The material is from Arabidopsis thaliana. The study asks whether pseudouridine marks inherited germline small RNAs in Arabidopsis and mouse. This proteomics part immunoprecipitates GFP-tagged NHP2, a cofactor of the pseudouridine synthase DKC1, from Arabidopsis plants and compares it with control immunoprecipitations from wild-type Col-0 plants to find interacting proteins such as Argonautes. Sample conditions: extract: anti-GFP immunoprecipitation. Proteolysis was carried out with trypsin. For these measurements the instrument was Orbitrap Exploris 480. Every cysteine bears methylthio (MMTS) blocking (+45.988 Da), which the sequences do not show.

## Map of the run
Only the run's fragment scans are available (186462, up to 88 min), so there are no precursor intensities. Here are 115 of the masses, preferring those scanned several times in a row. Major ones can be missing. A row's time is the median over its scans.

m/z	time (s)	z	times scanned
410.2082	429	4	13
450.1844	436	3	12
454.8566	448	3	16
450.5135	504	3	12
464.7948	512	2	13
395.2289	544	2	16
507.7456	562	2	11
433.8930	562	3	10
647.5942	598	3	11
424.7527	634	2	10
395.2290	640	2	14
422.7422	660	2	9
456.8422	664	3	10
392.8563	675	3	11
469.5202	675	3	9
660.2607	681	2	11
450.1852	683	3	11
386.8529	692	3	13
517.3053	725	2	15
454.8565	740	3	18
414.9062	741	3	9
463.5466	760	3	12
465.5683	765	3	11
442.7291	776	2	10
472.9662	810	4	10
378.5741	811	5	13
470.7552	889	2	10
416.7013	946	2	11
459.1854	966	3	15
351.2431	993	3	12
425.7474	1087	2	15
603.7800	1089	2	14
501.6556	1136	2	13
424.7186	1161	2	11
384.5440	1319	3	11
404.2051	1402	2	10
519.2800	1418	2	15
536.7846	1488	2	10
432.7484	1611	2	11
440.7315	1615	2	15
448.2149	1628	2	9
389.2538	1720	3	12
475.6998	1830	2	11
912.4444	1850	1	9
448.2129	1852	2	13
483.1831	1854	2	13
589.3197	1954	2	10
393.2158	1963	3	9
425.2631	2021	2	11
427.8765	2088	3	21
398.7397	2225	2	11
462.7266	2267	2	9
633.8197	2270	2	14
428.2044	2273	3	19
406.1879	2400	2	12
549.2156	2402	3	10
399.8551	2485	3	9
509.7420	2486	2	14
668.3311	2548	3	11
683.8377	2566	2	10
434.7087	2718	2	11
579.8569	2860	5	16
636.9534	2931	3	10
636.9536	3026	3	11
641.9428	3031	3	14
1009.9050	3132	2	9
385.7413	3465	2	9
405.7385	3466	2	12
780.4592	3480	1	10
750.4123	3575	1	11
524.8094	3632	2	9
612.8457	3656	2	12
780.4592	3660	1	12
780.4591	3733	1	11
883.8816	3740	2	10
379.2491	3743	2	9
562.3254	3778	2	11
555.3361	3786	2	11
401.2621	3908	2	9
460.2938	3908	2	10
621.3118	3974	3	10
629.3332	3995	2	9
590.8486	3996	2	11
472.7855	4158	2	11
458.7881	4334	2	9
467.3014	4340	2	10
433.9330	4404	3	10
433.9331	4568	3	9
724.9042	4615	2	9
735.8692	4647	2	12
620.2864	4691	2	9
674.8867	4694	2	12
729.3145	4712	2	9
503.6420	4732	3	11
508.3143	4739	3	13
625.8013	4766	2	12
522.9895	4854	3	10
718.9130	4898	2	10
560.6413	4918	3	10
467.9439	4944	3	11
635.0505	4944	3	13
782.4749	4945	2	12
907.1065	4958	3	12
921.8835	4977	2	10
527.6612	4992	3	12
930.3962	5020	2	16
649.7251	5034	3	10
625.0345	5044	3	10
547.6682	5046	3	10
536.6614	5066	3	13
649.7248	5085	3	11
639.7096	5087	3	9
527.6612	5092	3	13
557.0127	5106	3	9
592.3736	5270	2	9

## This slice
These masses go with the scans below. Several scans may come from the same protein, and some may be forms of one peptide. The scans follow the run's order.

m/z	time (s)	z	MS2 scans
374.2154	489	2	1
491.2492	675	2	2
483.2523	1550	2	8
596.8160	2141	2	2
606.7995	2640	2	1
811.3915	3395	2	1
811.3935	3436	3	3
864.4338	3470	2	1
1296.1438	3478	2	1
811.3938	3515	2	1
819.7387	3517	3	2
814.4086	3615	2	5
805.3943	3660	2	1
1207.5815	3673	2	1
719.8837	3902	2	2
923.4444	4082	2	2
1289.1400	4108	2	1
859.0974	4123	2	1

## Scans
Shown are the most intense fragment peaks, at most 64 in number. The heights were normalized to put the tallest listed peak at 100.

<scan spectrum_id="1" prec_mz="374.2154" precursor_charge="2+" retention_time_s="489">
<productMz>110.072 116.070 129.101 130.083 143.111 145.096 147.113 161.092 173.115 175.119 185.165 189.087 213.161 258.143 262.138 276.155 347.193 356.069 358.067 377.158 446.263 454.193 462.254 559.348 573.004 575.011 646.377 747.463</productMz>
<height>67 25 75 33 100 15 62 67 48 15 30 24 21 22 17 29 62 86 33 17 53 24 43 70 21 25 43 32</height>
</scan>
Candidates, best first:
1. TSLVAEK (0.99)
From: Lectin-like protein At3g16530 (At3g16530, Q9LK72) (or a close relative)
Interpreted peaks: 147.113 y(1), 276.155 y(2), 347.193 y(3), 446.263 y(4), 559.348 y(5), 646.377 y(6), 189.087 b(2), 129.101 y(1)-H2O, 258.143 y(2)-H2O, 161.092 a(2)

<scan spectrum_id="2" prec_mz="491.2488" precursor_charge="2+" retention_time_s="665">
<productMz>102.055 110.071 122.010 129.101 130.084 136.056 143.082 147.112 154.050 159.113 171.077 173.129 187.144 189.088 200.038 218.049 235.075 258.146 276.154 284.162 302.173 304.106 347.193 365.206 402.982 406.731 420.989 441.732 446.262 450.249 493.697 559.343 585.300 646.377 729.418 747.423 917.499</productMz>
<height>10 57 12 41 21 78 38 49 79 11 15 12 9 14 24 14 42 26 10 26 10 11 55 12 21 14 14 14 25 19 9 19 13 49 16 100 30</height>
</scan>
Against scan 1, the neutral mass is about 234.07 Da heavier. The peaks in common include that scan's y(1), y(2), y(3), y(4), y(5) and y(6).
Candidates, best first:
1. SM[+15.9949]TSLVAEK (0.99)
From: Lectin-like protein At3g16530 (At3g16530, Q9LK72) (or a close relative)
Interpreted peaks: 147.112 y(1), 276.154 y(2), 347.193 y(3), 446.262 y(4), 559.343 y(5), 646.377 y(6), 747.423 y(7), 235.075 b(2), 129.101 y(1)-H2O, 258.146 y(2)-H2O, 729.418 y(7)-H2O, 365.206 y(7)-H2O^2+, 171.077 b(2)-CH4SO, 284.162 internal TSL-H2O, 302.173 internal TSL, 102.055 imm(E)

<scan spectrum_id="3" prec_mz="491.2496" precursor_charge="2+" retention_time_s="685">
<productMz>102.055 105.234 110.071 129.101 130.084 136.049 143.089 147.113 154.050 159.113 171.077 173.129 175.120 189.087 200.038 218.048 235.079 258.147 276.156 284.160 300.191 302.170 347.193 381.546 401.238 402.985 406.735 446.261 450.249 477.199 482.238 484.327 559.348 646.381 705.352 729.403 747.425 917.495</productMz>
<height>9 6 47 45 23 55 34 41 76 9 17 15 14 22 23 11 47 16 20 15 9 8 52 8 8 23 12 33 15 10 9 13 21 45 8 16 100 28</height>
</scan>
The same precursor as scan 2 and at about the same time. The peaks in common include scan 2's y(1), y(2), y(3), y(4), y(5), y(6) and y(7).
Candidates, best first:
1. SM[+15.9949]TSLVAEK (0.99)
From: Lectin-like protein At3g16530 (At3g16530, Q9LK72) (or a close relative)
Interpreted peaks: 147.113 y(1), 276.156 y(2), 347.193 y(3), 446.261 y(4), 559.348 y(5), 646.381 y(6), 747.425 y(7), 129.101 y(1)-H2O, 258.147 y(2)-H2O, 171.077 b(2)-CH4SO, 284.160 internal TSL-H2O, 300.191 internal SLV, 302.170 internal TSL, 401.238 internal TSLV, 102.055 imm(E)

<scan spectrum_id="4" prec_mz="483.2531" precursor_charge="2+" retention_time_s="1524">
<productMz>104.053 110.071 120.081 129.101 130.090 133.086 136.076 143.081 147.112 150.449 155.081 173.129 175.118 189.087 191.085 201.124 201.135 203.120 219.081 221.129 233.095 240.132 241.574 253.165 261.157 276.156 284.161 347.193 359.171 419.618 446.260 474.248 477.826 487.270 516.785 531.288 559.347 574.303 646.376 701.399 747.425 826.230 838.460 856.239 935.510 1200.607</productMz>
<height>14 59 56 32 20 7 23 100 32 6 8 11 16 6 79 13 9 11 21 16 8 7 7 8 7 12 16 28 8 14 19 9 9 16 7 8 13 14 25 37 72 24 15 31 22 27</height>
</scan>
Against scan 2, the neutral mass is about 15.99 Da lighter. The peaks in common include that scan's y(1), y(2), y(3), y(4), y(5), y(6) and y(7). Moved by the same mass: scan 2's b(2) to 219.081.
Candidates, best first:
1. SMTSLVAEK (0.99)
From: Lectin-like protein At3g16530 (At3g16530, Q9LK72) (or a close relative)
Interpreted peaks: 147.112 y(1), 276.156 y(2), 347.193 y(3), 446.260 y(4), 559.347 y(5), 646.376 y(6), 747.425 y(7), 219.081 b(2), 129.101 y(1)-H2O, 191.085 a(2), 474.248 p-H2O^2+, 104.053 imm(M)

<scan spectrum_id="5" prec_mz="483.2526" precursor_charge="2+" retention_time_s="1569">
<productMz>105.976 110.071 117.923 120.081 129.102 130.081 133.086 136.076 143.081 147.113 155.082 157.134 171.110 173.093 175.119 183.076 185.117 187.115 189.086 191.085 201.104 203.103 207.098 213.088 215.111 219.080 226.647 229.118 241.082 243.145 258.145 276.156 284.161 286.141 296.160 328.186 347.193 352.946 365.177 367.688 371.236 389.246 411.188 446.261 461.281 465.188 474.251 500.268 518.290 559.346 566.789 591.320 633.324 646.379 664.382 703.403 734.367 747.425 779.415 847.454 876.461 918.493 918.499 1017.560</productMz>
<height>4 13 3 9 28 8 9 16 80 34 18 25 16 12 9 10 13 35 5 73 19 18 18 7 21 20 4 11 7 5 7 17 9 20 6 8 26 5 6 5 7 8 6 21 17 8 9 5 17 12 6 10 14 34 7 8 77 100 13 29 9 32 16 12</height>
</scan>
The same precursor as scan 4. Shared peaks include scan 4's b(2), y(1), y(2), y(3), y(4), y(5), y(6) and y(7).
Candidates, best first:
1. SMTSLVAEK (0.99)
From: Lectin-like protein At3g16530 (At3g16530, Q9LK72) (or a close relative)
Interpreted peaks: 147.113 y(1), 276.156 y(2), 347.193 y(3), 446.261 y(4), 559.346 y(5), 646.379 y(6), 747.425 y(7), 219.080 b(2), 129.102 y(1)-H2O, 258.145 y(2)-H2O, 191.085 a(2), 474.251 p-H2O^2+

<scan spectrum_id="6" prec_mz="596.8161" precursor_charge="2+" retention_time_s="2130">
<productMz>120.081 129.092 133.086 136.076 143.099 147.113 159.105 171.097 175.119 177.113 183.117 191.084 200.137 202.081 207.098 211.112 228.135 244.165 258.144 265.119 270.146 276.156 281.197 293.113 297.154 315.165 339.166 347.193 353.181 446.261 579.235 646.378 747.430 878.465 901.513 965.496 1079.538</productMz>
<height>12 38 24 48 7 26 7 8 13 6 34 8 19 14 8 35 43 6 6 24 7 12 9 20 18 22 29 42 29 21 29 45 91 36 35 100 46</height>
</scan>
Against scan 4, this peptide measures about 227.13 Da heavier. Shared peaks include that scan's y(1), y(2), y(3), y(4), y(6) and y(7).
Candidates, best first:
1. INSMTSLVAEK (0.99)
From: Lectin-like protein At3g16530 (At3g16530, Q9LK72) (or a close relative)
Interpreted peaks: 147.113 y(1), 276.156 y(2), 347.193 y(3), 446.261 y(4), 646.378 y(6), 747.430 y(7), 878.465 y(8), 965.496 y(9), 1079.538 y(10), 228.135 b(2), 315.165 b(3), 258.144 y(2)-H2O, 297.154 b(3)-H2O, 200.137 a(2), 202.081 internal NS

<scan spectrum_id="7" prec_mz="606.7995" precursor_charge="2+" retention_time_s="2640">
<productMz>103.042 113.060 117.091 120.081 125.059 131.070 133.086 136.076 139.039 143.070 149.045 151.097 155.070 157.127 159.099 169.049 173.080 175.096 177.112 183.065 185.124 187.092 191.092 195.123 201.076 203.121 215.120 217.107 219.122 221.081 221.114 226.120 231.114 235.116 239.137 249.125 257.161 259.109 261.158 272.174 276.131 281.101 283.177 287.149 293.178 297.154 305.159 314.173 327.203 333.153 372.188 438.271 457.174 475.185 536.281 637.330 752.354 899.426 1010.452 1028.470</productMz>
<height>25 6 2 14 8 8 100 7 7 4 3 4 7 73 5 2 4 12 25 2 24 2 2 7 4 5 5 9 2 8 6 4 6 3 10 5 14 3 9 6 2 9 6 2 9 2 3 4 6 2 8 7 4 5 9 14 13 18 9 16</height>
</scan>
Candidates, best first:
1. AIEFDTFQNK (0.99)
From: Lectin-like protein At3g16530 (At3g16530, Q9LK72)
Interpreted peaks: 261.158 y(2), 536.281 y(4), 637.330 y(5), 752.354 y(6), 899.426 y(7), 1028.470 y(8), 314.173 b(3), 372.188 y(3)-NH3, 1010.452 y(8)-H2O, 120.081 imm(F)

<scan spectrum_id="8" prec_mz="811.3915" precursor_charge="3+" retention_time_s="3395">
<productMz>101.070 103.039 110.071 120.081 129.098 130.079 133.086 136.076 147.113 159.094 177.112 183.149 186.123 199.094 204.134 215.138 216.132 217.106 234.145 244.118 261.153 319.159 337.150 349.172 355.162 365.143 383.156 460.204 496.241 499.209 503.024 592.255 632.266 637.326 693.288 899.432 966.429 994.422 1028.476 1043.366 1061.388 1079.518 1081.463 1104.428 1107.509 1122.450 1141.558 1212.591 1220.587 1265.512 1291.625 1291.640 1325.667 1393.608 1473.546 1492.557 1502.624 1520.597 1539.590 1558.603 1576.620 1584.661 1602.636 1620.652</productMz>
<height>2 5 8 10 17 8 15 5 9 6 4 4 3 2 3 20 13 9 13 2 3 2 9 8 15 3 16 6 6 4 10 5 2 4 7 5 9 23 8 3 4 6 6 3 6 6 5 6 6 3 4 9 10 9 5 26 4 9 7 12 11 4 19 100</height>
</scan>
Relative to scan 7, the neutral mass is about 1219.57 Da heavier. Shared peaks include that scan's y(2), y(5), y(7) and y(8).
Candidates, best first:
1. TN[+0.9840]DGKPENHILAIEFDTFQNK (0.55)
2. TNDGKPEN[+0.9840]HILAIEFDTFQNK (0.30)
Same sequence; the site is what is uncertain.
From: Lectin-like protein At3g16530 (At3g16530, Q9LK72), if the peptide is right
Interpreted peaks (first sequence): 147.113 y(1), 261.153 y(2), 637.326 y(5), 899.432 y(7), 1028.476 y(8), 1141.558 y(9), 1212.591 y(10), 1325.667 y(11), 994.422 b(9), 1107.509 b(10), 1220.587 b(11), 1291.625 b(12), 499.209 b(5)-H2O, 966.429 a(9), 1079.518 a(10), 101.070 imm(Q), 110.071 imm(H), 120.081 imm(F)

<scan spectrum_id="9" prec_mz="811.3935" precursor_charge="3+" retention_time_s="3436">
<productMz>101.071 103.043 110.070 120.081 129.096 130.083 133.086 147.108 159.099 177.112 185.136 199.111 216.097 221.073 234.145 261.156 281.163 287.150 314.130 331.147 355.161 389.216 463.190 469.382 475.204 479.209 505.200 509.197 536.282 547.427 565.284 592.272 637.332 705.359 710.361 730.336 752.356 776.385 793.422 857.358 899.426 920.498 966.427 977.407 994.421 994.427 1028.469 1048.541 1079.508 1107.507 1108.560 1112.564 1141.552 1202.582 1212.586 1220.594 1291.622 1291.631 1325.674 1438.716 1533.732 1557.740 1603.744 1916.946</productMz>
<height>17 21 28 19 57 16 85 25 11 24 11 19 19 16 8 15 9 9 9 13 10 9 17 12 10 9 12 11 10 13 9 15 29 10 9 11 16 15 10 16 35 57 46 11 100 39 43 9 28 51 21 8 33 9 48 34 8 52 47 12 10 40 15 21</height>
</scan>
Against scan 7, this peptide measures about 1219.57 Da heavier. Recurring here: that scan's y(2), y(4), y(5), y(6), y(7) and y(8). Shifted by that mass: that scan's b(3) to 1533.732 (b(14) here).
Candidates, best first:
1. TNDGKPEN[+0.9840]HILAIEFDTFQNK (0.85)
2. TN[+0.9840]DGKPENHILAIEFDTFQNK (0.10)
Same sequence; the site is what is uncertain.
From: Lectin-like protein At3g16530 (At3g16530, Q9LK72)
Interpreted peaks (first sequence): 261.156 y(2), 389.216 y(3), 536.282 y(4), 637.332 y(5), 752.356 y(6), 899.426 y(7), 1028.469 y(8), 1141.552 y(9), 1212.586 y(10), 1325.674 y(11), 1916.946 y(16), 216.097 b(2), 857.358 b(8), 994.421 b(9), 1107.507 b(10), 1220.594 b(11), 1291.631 b(12), 1533.732 b(14), 977.407 b(9)-NH3, 1202.582 b(11)-H2O, 966.427 a(9), 1079.508 a(10), 592.272 internal PEN[+0.9840]HI, 705.359 internal PEN[+0.9840]HIL, 101.071 imm(Q), 110.070 imm(H), 120.081 imm(F)

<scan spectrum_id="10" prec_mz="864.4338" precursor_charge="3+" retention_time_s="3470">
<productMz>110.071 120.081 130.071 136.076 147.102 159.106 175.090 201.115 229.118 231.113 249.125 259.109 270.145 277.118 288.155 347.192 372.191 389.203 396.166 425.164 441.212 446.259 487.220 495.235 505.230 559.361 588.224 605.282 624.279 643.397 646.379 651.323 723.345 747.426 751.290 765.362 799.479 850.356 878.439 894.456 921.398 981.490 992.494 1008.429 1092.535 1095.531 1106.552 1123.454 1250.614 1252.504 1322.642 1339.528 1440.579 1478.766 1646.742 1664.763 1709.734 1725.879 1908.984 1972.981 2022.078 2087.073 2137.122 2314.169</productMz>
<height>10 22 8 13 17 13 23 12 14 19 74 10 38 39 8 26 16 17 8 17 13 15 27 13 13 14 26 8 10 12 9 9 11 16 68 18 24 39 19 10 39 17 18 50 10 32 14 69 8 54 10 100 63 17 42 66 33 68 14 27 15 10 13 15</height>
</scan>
Candidates, best first:
1. EFLDISGNHVGVNINSM[+15.9949]TSLVAEK selected as M+1 (0.99)
From: Lectin-like protein At3g16530 (At3g16530, Q9LK72)
Interpreted peaks: 347.192 y(3), 446.259 y(4), 646.379 y(6), 747.426 y(7), 894.456 y(8), 981.490 y(9), 1095.531 y(10), 1322.642 y(12), 1478.766 y(14), 1972.981 y(19), 2314.169 y(22), 277.118 b(2), 505.230 b(4), 1908.984 y(19)-CH4SO, 1092.535 y(21)-NH3^2+, 259.109 b(2)-H2O, 372.191 b(3)-H2O, 487.220 b(4)-H2O, 1250.614 b(12)-H2O, 249.125 a(2), 110.071 imm(H), 120.081 imm(F)

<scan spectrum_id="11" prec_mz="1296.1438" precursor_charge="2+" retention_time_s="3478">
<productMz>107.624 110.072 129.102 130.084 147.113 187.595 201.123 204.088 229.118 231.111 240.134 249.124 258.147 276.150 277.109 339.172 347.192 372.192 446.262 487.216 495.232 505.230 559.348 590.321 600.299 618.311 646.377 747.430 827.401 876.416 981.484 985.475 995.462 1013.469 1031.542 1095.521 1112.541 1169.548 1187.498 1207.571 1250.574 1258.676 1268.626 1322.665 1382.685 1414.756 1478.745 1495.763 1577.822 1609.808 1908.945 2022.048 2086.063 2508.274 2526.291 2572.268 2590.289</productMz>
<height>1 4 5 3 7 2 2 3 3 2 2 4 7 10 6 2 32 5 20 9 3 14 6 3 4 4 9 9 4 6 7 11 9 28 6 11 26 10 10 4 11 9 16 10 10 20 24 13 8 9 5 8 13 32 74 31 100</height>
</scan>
Candidates, best first:
1. EFLDISGNHVGVNINSM[+15.9949]TSLVAEK selected as M+1 (0.99)
From: Lectin-like protein At3g16530 (At3g16530, Q9LK72)
Interpreted peaks: 147.113 y(1), 276.150 y(2), 347.192 y(3), 446.262 y(4), 559.348 y(5), 646.377 y(6), 747.430 y(7), 981.484 y(9), 1095.521 y(10), 1322.665 y(12), 1478.745 y(14), 1577.822 y(15), 2086.063 y(20), 505.230 b(4), 618.311 b(5), 876.416 b(8), 1013.469 b(9), 1112.541 b(10), 1169.548 b(11), 1268.626 b(12), 1382.685 b(13), 1495.763 b(14), 1609.808 b(15), 129.102 y(1)-H2O, 130.084 y(1)-NH3, 258.147 y(2)-H2O, 1031.542 y(10)-CH4SO, 1414.756 y(14)-CH4SO, 372.192 b(3)-H2O, 487.216 b(4)-H2O, 600.299 b(5)-H2O, 995.462 b(9)-H2O, 249.124 a(2), 590.321 a(5), 985.475 a(9), 2590.289 p, 201.123 internal IS, 229.118 internal LD, 110.072 imm(H)

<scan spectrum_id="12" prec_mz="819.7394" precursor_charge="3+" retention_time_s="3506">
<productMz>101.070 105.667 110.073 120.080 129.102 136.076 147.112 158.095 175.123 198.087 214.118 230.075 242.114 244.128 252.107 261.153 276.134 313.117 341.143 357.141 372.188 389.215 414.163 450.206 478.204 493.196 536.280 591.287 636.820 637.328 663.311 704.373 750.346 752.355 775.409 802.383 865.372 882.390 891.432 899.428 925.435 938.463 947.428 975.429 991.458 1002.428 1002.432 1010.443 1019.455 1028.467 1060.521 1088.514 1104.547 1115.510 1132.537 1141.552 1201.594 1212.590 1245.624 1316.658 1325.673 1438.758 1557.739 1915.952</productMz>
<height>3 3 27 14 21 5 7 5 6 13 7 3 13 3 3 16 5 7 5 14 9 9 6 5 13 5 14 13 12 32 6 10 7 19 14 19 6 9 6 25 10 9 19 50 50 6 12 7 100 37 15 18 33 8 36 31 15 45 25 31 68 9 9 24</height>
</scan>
Compared with scan 9, the neutral mass is about 25.04 Da heavier. Recurring here: scan 9's y(4), y(5), y(6), y(7), y(8), y(9), y(10) and y(11). Shifted by that mass: that scan's b(8) to 882.390, b(9) to 1019.455, b(10) to 1132.537, b(11) to 1245.624, b(12) to 1316.658.
Candidates, best first:
1. [+26.0157]-TNDGKPENHILAIEFDTFQNK (0.90)
From: Lectin-like protein At3g16530 (At3g16530, Q9LK72)
Interpreted peaks: 147.112 y(1), 261.153 y(2), 389.215 y(3), 536.280 y(4), 637.328 y(5), 752.355 y(6), 899.428 y(7), 1028.467 y(8), 1141.552 y(9), 1212.590 y(10), 1325.673 y(11), 1438.758 y(12), 1915.952 y(16), 242.114 b(2), 357.141 b(3), 414.163 b(4), 882.390 b(8), 1019.455 b(9), 1132.537 b(10), 1245.624 b(11), 1316.658 b(12), 129.102 y(1)-H2O, 244.128 y(2)-NH3, 372.188 y(3)-NH3, 750.346 b(7)-H2O, 865.372 b(8)-NH3, 1002.428 b(9)-NH3, 1115.510 b(10)-NH3, 214.118 a(2), 991.458 a(9), 1104.547 a(10), 230.075 internal ND, 252.107 internal NH, 276.134 internal FQ, 341.143 internal PEN, 478.204 internal PENH, 493.196 internal EFDT, 591.287 internal PENHI, 704.373 internal PENHIL, 101.070 imm(Q), 110.073 imm(H), 120.080 imm(F)

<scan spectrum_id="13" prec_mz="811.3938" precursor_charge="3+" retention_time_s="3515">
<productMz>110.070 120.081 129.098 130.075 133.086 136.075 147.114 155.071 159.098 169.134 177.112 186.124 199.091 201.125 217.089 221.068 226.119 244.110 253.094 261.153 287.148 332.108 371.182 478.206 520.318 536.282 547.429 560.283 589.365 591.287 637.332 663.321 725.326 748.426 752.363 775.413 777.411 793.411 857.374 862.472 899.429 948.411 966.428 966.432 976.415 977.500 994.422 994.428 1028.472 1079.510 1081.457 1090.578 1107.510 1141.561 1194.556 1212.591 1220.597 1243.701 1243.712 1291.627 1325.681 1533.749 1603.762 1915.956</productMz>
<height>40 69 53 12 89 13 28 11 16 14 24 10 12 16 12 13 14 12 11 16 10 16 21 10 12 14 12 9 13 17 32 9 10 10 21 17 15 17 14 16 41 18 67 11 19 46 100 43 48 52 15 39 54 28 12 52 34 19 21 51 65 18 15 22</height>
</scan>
Same precursor as scan 9. A modification may sit on another residue here, which would move the fragments between the two sites. The peaks in common include that scan's y(4), y(5), y(6), y(7), y(8), y(9), y(10) and y(11).
Candidates, best first:
1. TN[+0.9840]DGKPENHILAIEFDTFQNK (0.95)
From: Lectin-like protein At3g16530 (At3g16530, Q9LK72)
Interpreted peaks: 147.114 y(1), 261.153 y(2), 536.282 y(4), 637.332 y(5), 752.363 y(6), 899.429 y(7), 1028.472 y(8), 1141.561 y(9), 1212.591 y(10), 1325.681 y(11), 1915.956 y(16), 332.108 b(3), 857.374 b(8), 994.422 b(9), 1107.510 b(10), 1220.597 b(11), 1291.627 b(12), 1533.749 b(14), 976.415 b(9)-H2O, 966.432 a(9), 1079.510 a(10), 186.124 internal GK, 478.206 internal PENH, 591.287 internal PENHI, 110.070 imm(H), 120.081 imm(F)

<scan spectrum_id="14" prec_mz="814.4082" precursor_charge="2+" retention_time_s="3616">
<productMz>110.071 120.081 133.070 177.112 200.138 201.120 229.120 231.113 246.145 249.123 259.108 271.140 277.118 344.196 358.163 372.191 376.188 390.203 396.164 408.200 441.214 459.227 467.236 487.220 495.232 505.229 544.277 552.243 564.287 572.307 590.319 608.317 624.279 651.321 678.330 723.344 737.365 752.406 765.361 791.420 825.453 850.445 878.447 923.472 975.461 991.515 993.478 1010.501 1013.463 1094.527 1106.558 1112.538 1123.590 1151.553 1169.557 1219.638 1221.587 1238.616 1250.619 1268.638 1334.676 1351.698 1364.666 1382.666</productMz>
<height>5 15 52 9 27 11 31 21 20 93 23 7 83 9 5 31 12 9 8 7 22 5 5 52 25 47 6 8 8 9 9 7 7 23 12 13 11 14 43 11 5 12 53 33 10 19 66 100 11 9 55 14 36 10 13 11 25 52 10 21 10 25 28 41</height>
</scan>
Candidates, best first:
1. EFLDISGNHVGVNIN (0.99)
From: Lectin-like protein At3g16530 (At3g16530, Q9LK72)
Interpreted peaks: 246.145 y(2), 752.406 y(7), 923.472 y(9), 1010.501 y(10), 1123.590 y(11), 1238.616 y(12), 1351.698 y(13), 277.118 b(2), 390.203 b(3), 505.229 b(4), 1013.463 b(9), 1112.538 b(10), 1169.557 b(11), 1268.638 b(12), 1382.666 b(13), 229.120 y(2)-NH3, 993.478 y(10)-NH3, 1106.558 y(11)-NH3, 1221.587 y(12)-NH3, 1334.676 y(13)-NH3, 259.108 b(2)-H2O, 372.191 b(3)-H2O, 487.220 b(4)-H2O, 1094.527 b(10)-H2O, 1151.553 b(11)-H2O, 1250.619 b(12)-H2O, 1364.666 b(13)-H2O, 249.123 a(2), 271.140 internal GVN, 376.188 internal FLD, 396.164 internal SGNH, 408.200 internal GNHV, 110.071 imm(H), 120.081 imm(F)

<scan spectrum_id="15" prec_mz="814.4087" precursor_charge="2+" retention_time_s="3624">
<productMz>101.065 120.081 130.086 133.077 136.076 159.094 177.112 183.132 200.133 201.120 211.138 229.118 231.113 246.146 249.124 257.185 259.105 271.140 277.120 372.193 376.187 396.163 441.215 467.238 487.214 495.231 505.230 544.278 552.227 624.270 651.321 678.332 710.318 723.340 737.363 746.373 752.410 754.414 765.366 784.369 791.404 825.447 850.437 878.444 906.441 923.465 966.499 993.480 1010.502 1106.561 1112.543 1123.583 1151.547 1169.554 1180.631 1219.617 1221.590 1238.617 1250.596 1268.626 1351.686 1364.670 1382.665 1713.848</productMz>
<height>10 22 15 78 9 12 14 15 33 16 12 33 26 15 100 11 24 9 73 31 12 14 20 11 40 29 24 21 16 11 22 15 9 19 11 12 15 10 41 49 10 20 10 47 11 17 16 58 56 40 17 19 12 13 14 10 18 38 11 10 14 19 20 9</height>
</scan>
The same precursor as scan 14 and at about the same time. The peaks in common include that scan's b(13), y(2), y(7), y(9), y(10), y(11), y(12) and y(13).
Candidates, best first:
1. EFLDISGNHVGVNIN (0.99)
From: Lectin-like protein At3g16530 (At3g16530, Q9LK72)
Interpreted peaks: 246.146 y(2), 752.410 y(7), 923.465 y(9), 1010.502 y(10), 1123.583 y(11), 1238.617 y(12), 1351.686 y(13), 277.120 b(2), 505.230 b(4), 1112.543 b(10), 1169.554 b(11), 1268.626 b(12), 1382.665 b(13), 229.118 y(2)-NH3, 906.441 y(9)-NH3, 993.480 y(10)-NH3, 1106.561 y(11)-NH3, 1221.590 y(12)-NH3, 259.105 b(2)-H2O, 372.193 b(3)-H2O, 487.214 b(4)-H2O, 1151.547 b(11)-H2O, 1250.596 b(12)-H2O, 1364.670 b(13)-H2O, 249.124 a(2), 271.140 internal GVN, 376.187 internal FLD, 396.163 internal SGNH, 120.081 imm(F)

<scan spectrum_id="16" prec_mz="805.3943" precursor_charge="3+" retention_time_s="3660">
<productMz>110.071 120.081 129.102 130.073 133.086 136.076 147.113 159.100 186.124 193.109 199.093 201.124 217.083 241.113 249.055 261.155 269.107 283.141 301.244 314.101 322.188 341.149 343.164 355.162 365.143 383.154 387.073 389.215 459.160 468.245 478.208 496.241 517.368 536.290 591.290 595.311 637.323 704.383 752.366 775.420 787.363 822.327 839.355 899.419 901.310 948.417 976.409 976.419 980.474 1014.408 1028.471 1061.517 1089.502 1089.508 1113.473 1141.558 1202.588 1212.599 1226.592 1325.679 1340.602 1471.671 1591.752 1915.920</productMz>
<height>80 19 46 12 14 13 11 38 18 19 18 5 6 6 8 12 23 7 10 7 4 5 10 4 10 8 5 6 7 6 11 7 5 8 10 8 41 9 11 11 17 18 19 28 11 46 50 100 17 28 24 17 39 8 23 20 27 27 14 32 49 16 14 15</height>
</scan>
Relative to scan 9, the neutral mass is about 18.00 Da lighter. Recurring here: that scan's y(4), y(5), y(6), y(7), y(8), y(9), y(10) and y(11). Shifted by that mass: scan 9's b(8) to 839.355, b(9) to 976.409, b(10) to 1089.502, b(11) to 1202.588.
Candidates, best first:
1. TN[-17.0265]DGKPENHILAIEFDTFQNK (0.55)
2. TNDGKPEN[-17.0265]HILAIEFDTFQNK (0.15)
Same sequence; the site is what is uncertain.
From: Lectin-like protein At3g16530 (At3g16530, Q9LK72), if the peptide is right
Interpreted peaks (first sequence): 147.113 y(1), 261.155 y(2), 389.215 y(3), 536.290 y(4), 637.323 y(5), 752.366 y(6), 899.419 y(7), 1028.471 y(8), 1141.558 y(9), 1212.599 y(10), 1325.679 y(11), 1915.920 y(16), 314.101 b(3), 839.355 b(8), 976.409 b(9), 1089.502 b(10), 1202.588 b(11), 129.102 y(1)-H2O, 822.327 b(8)-NH3, 948.417 a(9), 186.124 internal GK, 217.083 internal DT, 341.149 internal PEN, 478.208 internal PENH, 591.290 internal PENHI, 110.071 imm(H), 120.081 imm(F)

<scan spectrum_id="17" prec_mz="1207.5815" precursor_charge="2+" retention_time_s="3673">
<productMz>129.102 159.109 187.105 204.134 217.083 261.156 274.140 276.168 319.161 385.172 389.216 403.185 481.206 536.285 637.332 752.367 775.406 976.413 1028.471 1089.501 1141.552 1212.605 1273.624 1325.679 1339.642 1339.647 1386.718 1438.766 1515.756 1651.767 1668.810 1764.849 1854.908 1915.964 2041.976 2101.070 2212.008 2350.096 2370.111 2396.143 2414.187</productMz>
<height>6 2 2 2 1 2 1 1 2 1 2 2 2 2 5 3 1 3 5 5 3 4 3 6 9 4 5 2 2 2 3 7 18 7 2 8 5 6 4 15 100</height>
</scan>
Against scan 9, the neutral mass is about 18.01 Da lighter. Shared peaks include scan 9's y(3), y(4), y(5), y(6), y(8), y(9), y(10) and y(11). Moved by the same mass: scan 9's b(9) to 976.413, b(10) to 1089.501, b(12) to 1273.624.
Candidates, best first:
1. TN[-17.0265]DGKPENHILAIEFDTFQNK (0.70)
From: Lectin-like protein At3g16530 (At3g16530, Q9LK72), if the peptide is right
Interpreted peaks: 261.156 y(2), 389.216 y(3), 536.285 y(4), 637.332 y(5), 752.367 y(6), 1028.471 y(8), 1141.552 y(9), 1212.605 y(10), 1325.679 y(11), 1438.766 y(12), 1915.964 y(16), 2101.070 y(18), 976.413 b(9), 1089.501 b(10), 1273.624 b(12), 1386.718 b(13), 1515.756 b(14), 129.102 y(1)-H2O, 481.206 b(5)-H2O, 2414.187 p

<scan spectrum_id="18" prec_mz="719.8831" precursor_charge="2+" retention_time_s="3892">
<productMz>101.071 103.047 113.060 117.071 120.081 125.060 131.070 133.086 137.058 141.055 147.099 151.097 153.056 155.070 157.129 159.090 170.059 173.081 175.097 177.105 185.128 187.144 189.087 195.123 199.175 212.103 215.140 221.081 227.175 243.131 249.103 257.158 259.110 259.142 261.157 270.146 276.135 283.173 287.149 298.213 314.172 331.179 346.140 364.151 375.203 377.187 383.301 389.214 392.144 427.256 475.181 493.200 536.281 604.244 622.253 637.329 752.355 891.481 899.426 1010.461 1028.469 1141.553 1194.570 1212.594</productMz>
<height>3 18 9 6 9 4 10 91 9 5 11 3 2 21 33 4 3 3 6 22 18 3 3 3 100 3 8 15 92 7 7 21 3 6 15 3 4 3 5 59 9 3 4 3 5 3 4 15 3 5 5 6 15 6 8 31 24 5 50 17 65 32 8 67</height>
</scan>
Against scan 7, the neutral mass is about 226.17 Da heavier. Recurring here: scan 7's y(2), y(4), y(5), y(6), y(7) and y(8).
Candidates, best first:
1. ILAIEFDTFQNK (0.99)
From: Lectin-like protein At3g16530 (At3g16530, Q9LK72)
Interpreted peaks: 261.157 y(2), 389.214 y(3), 536.281 y(4), 637.329 y(5), 752.355 y(6), 899.426 y(7), 1028.469 y(8), 1141.553 y(9), 1212.594 y(10), 227.175 b(2), 298.213 b(3), 1010.461 y(8)-H2O, 1194.570 y(10)-H2O, 185.128 internal LA, 276.135 internal FQ, 314.172 internal AIE, 346.140 internal FDT-H2O, 364.151 internal FDT, 392.144 internal EFD, 427.256 internal LAIE, 101.071 imm(Q), 120.081 imm(F)

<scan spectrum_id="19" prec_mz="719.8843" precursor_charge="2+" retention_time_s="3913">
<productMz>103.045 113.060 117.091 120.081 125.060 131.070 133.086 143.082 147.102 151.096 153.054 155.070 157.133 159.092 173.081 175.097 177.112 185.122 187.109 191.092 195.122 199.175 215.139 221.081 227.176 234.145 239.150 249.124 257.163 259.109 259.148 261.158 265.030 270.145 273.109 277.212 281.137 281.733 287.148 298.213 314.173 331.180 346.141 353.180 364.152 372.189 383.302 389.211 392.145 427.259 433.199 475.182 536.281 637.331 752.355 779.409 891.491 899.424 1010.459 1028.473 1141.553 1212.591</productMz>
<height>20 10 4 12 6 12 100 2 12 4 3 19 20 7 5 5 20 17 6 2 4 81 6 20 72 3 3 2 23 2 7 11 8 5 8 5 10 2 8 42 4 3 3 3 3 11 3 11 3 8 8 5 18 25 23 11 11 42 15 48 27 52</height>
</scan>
Same precursor as scan 18 and at about the same time. Recurring here: that scan's y(3), y(4), y(5), y(6), y(7), y(8), y(9) and y(10).
Candidates, best first:
1. ILAIEFDTFQNK (0.99)
From: Lectin-like protein At3g16530 (At3g16530, Q9LK72)
Interpreted peaks: 261.158 y(2), 389.211 y(3), 536.281 y(4), 637.331 y(5), 752.355 y(6), 899.424 y(7), 1028.473 y(8), 1141.553 y(9), 1212.591 y(10), 227.176 b(2), 298.213 b(3), 372.189 y(3)-NH3, 1010.459 y(8)-H2O, 249.124 internal TF, 314.173 internal AIE, 346.141 internal FDT-H2O, 364.152 internal FDT, 392.145 internal EFD, 427.259 internal LAIE, 120.081 imm(F)

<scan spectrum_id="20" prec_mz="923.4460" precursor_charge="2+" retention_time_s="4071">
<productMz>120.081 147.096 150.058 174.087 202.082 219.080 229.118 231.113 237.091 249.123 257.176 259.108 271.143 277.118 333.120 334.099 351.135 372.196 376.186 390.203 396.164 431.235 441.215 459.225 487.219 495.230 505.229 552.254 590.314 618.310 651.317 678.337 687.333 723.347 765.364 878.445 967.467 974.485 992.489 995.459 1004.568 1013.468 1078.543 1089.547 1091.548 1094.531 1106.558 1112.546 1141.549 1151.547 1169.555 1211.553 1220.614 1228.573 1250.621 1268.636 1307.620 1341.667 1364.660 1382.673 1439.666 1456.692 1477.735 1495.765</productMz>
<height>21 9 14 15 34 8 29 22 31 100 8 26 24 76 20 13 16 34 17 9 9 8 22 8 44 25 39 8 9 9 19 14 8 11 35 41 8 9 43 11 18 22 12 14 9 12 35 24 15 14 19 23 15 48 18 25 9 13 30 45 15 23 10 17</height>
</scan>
Compared with scan 15, this peptide measures about 218.07 Da heavier. Recurring here: scan 15's b(2), b(4), b(10), b(11), b(12) and b(13). Shifted by that mass: scan 15's y(9) to 1141.549 (y(11) here), y(10) to 1228.573 (y(12) here), y(11) to 1341.667 (y(13) here), y(12) to 1456.692 (y(14) here).
Candidates, best first:
1. EFLDISGNHVGVNINSM (0.99)
From: Lectin-like protein At3g16530 (At3g16530, Q9LK72)
Interpreted peaks: 150.058 y(1), 237.091 y(2), 351.135 y(3), 1141.549 y(11), 1228.573 y(12), 1341.667 y(13), 1456.692 y(14), 277.118 b(2), 390.203 b(3), 505.229 b(4), 618.310 b(5), 1013.468 b(9), 1112.546 b(10), 1169.555 b(11), 1268.636 b(12), 1382.673 b(13), 1495.765 b(14), 219.080 y(2)-H2O, 333.120 y(3)-H2O, 1211.553 y(12)-NH3, 1439.666 y(14)-NH3, 259.108 b(2)-H2O, 372.196 b(3)-H2O, 487.219 b(4)-H2O, 687.333 b(6)-H2O, 995.459 b(9)-H2O, 1094.531 b(10)-H2O, 1151.547 b(11)-H2O, 1250.621 b(12)-H2O, 1364.660 b(13)-H2O, 1477.735 b(14)-H2O, 249.123 a(2), 174.087 internal NS-CO, 202.082 internal NS, 229.118 internal LD, 271.143 internal GVN, 376.186 internal FLD, 396.164 internal SGNH, 120.081 imm(F)

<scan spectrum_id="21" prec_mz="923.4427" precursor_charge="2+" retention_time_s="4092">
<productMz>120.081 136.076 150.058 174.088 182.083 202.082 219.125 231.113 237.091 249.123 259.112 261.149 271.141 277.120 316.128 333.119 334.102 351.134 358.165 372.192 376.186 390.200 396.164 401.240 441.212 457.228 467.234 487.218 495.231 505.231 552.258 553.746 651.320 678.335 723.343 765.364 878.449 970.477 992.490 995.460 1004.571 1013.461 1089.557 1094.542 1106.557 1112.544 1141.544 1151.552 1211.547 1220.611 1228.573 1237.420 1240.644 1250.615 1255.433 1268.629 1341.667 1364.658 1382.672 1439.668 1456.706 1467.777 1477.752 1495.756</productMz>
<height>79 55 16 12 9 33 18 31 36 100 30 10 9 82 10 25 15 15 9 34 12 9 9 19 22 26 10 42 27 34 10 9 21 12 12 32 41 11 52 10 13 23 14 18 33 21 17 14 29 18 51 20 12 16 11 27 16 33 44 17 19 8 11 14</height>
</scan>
The same precursor as scan 20 and at about the same time. Shared peaks include scan 20's b(14), y(1), y(2), y(3), y(11), y(12), y(13) and y(14).
Candidates, best first:
1. EFLDISGNHVGVNINSM (0.99)
From: Lectin-like protein At3g16530 (At3g16530, Q9LK72)
Interpreted peaks: 150.058 y(1), 237.091 y(2), 351.134 y(3), 970.477 y(9), 1141.544 y(11), 1228.573 y(12), 1341.667 y(13), 1456.706 y(14), 277.120 b(2), 390.200 b(3), 505.231 b(4), 1013.461 b(9), 1112.544 b(10), 1268.629 b(12), 1382.672 b(13), 1495.756 b(14), 333.119 y(3)-H2O, 334.102 y(3)-NH3, 1211.547 y(12)-NH3, 1439.668 y(14)-NH3, 259.112 b(2)-H2O, 372.192 b(3)-H2O, 487.218 b(4)-H2O, 995.460 b(9)-H2O, 1094.542 b(10)-H2O, 1151.552 b(11)-H2O, 1250.615 b(12)-H2O, 1364.658 b(13)-H2O, 1477.752 b(14)-H2O, 249.123 a(2), 174.088 internal NS-CO, 202.082 internal NS, 271.141 internal GVN, 376.186 internal FLD, 396.164 internal SGNH, 120.081 imm(F)

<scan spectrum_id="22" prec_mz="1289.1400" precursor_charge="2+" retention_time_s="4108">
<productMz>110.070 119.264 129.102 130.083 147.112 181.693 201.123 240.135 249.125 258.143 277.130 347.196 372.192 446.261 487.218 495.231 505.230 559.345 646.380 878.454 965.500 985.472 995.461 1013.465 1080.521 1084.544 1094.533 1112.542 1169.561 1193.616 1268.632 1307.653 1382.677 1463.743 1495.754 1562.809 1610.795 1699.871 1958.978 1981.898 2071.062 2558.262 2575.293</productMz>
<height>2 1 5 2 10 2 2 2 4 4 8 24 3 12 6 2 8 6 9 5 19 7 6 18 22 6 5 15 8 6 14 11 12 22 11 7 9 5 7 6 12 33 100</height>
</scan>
Candidates, best first:
1. EFLDISGNHVGVNIN[+0.9840]SMTSLVAEK selected as M+2 (0.90)
From: Lectin-like protein At3g16530 (At3g16530, Q9LK72)
Interpreted peaks: 147.112 y(1), 347.196 y(3), 446.261 y(4), 559.345 y(5), 646.380 y(6), 878.454 y(8), 965.500 y(9), 1080.521 y(10), 1193.616 y(11), 1307.653 y(12), 1463.743 y(14), 1562.809 y(15), 1699.871 y(16), 2071.062 y(20), 505.230 b(4), 1013.465 b(9), 1112.542 b(10), 1169.561 b(11), 1268.632 b(12), 1382.677 b(13), 1495.754 b(14), 1610.795 b(15), 129.102 y(1)-H2O, 258.143 y(2)-H2O, 1084.544 y(21)-H2O^2+, 372.192 b(3)-H2O, 487.218 b(4)-H2O, 995.461 b(9)-H2O, 1094.533 b(10)-H2O, 249.125 a(2), 985.472 a(9), 201.123 internal IS, 110.070 imm(H)

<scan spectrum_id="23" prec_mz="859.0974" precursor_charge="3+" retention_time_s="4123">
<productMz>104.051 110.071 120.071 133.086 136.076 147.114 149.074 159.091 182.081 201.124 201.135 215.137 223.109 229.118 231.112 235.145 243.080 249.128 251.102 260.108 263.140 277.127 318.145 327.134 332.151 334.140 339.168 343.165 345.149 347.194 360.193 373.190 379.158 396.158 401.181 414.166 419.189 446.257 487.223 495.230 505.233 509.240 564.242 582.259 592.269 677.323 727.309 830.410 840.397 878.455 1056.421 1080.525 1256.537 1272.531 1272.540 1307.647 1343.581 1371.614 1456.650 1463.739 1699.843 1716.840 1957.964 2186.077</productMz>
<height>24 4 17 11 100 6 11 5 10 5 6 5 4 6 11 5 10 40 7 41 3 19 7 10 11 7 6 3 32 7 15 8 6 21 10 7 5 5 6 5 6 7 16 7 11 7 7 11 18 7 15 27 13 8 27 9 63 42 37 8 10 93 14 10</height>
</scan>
Relative to scan 20, this peptide measures about 729.39 Da heavier. The peaks in common include scan 20's b(4). Moved by the same mass: scan 20's y(3) to 1080.525 (y(10) here), y(12) to 1957.964 (y(19) here), y(14) to 2186.077 (y(21) here).
Candidates, best first:
1. EFLDISGNHVGVNIN[+0.9840]SMTSLVAEK (0.80)
From: Lectin-like protein At3g16530 (At3g16530, Q9LK72), if the peptide is right
Interpreted peaks: 147.114 y(1), 347.194 y(3), 446.257 y(4), 878.455 y(8), 1080.525 y(10), 1307.647 y(12), 1463.739 y(14), 1699.843 y(16), 1957.964 y(19), 2186.077 y(21), 505.233 b(4), 487.223 b(4)-H2O, 840.397 b(16)-H2O^2+, 249.128 a(2), 104.051 imm(M), 110.071 imm(H)

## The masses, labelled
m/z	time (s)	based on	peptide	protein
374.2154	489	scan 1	TSLVAEK	At3g16530 (or a close relative)
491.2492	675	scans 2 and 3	SM[+15.9949]TSLVAEK	At3g16530 (or a close relative)
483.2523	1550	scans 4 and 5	SMTSLVAEK	At3g16530 (or a close relative)
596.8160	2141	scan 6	INSMTSLVAEK	At3g16530 (or a close relative)
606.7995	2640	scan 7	AIEFDTFQNK	At3g16530
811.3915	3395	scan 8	TN[+0.9840]DGKPENHILAIEFDTFQNK (uncertain)	At3g16530, if the peptide is right
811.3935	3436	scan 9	TNDGKPEN[+0.9840]HILAIEFDTFQNK (site uncertain)	At3g16530
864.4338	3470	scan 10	EFLDISGNHVGVNINSM[+15.9949]TSLVAEK selected as M+1	At3g16530
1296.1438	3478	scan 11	EFLDISGNHVGVNINSM[+15.9949]TSLVAEK selected as M+1	At3g16530
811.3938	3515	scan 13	TN[+0.9840]DGKPENHILAIEFDTFQNK	At3g16530
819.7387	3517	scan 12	[+26.0157]-TNDGKPENHILAIEFDTFQNK	At3g16530
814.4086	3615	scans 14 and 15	EFLDISGNHVGVNIN	At3g16530
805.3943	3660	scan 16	TN[-17.0265]DGKPENHILAIEFDTFQNK (uncertain)	At3g16530, if the peptide is right
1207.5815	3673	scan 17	TN[-17.0265]DGKPENHILAIEFDTFQNK (uncertain)	At3g16530, if the peptide is right
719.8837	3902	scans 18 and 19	ILAIEFDTFQNK	At3g16530
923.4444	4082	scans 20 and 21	EFLDISGNHVGVNINSM	At3g16530
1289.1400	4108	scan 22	EFLDISGNHVGVNIN[+0.9840]SMTSLVAEK selected as M+2	At3g16530
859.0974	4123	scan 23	EFLDISGNHVGVNIN[+0.9840]SMTSLVAEK (uncertain)	At3g16530, if the peptide is right

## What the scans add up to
- Scans 1, 2, 3, 4, 5, 6, 7, 9, 10, 11, 12, 13, 14, 15, 18, 19, 20, 21 and 22: 9 peptides of Lectin-like protein At3g16530 (At3g16530, Q9LK72). These scans cover residues 131-175 of its 276 residues. 3 of the peptides could also come from a close relative. Scans 8, 16, 17 and 23 may belong here too.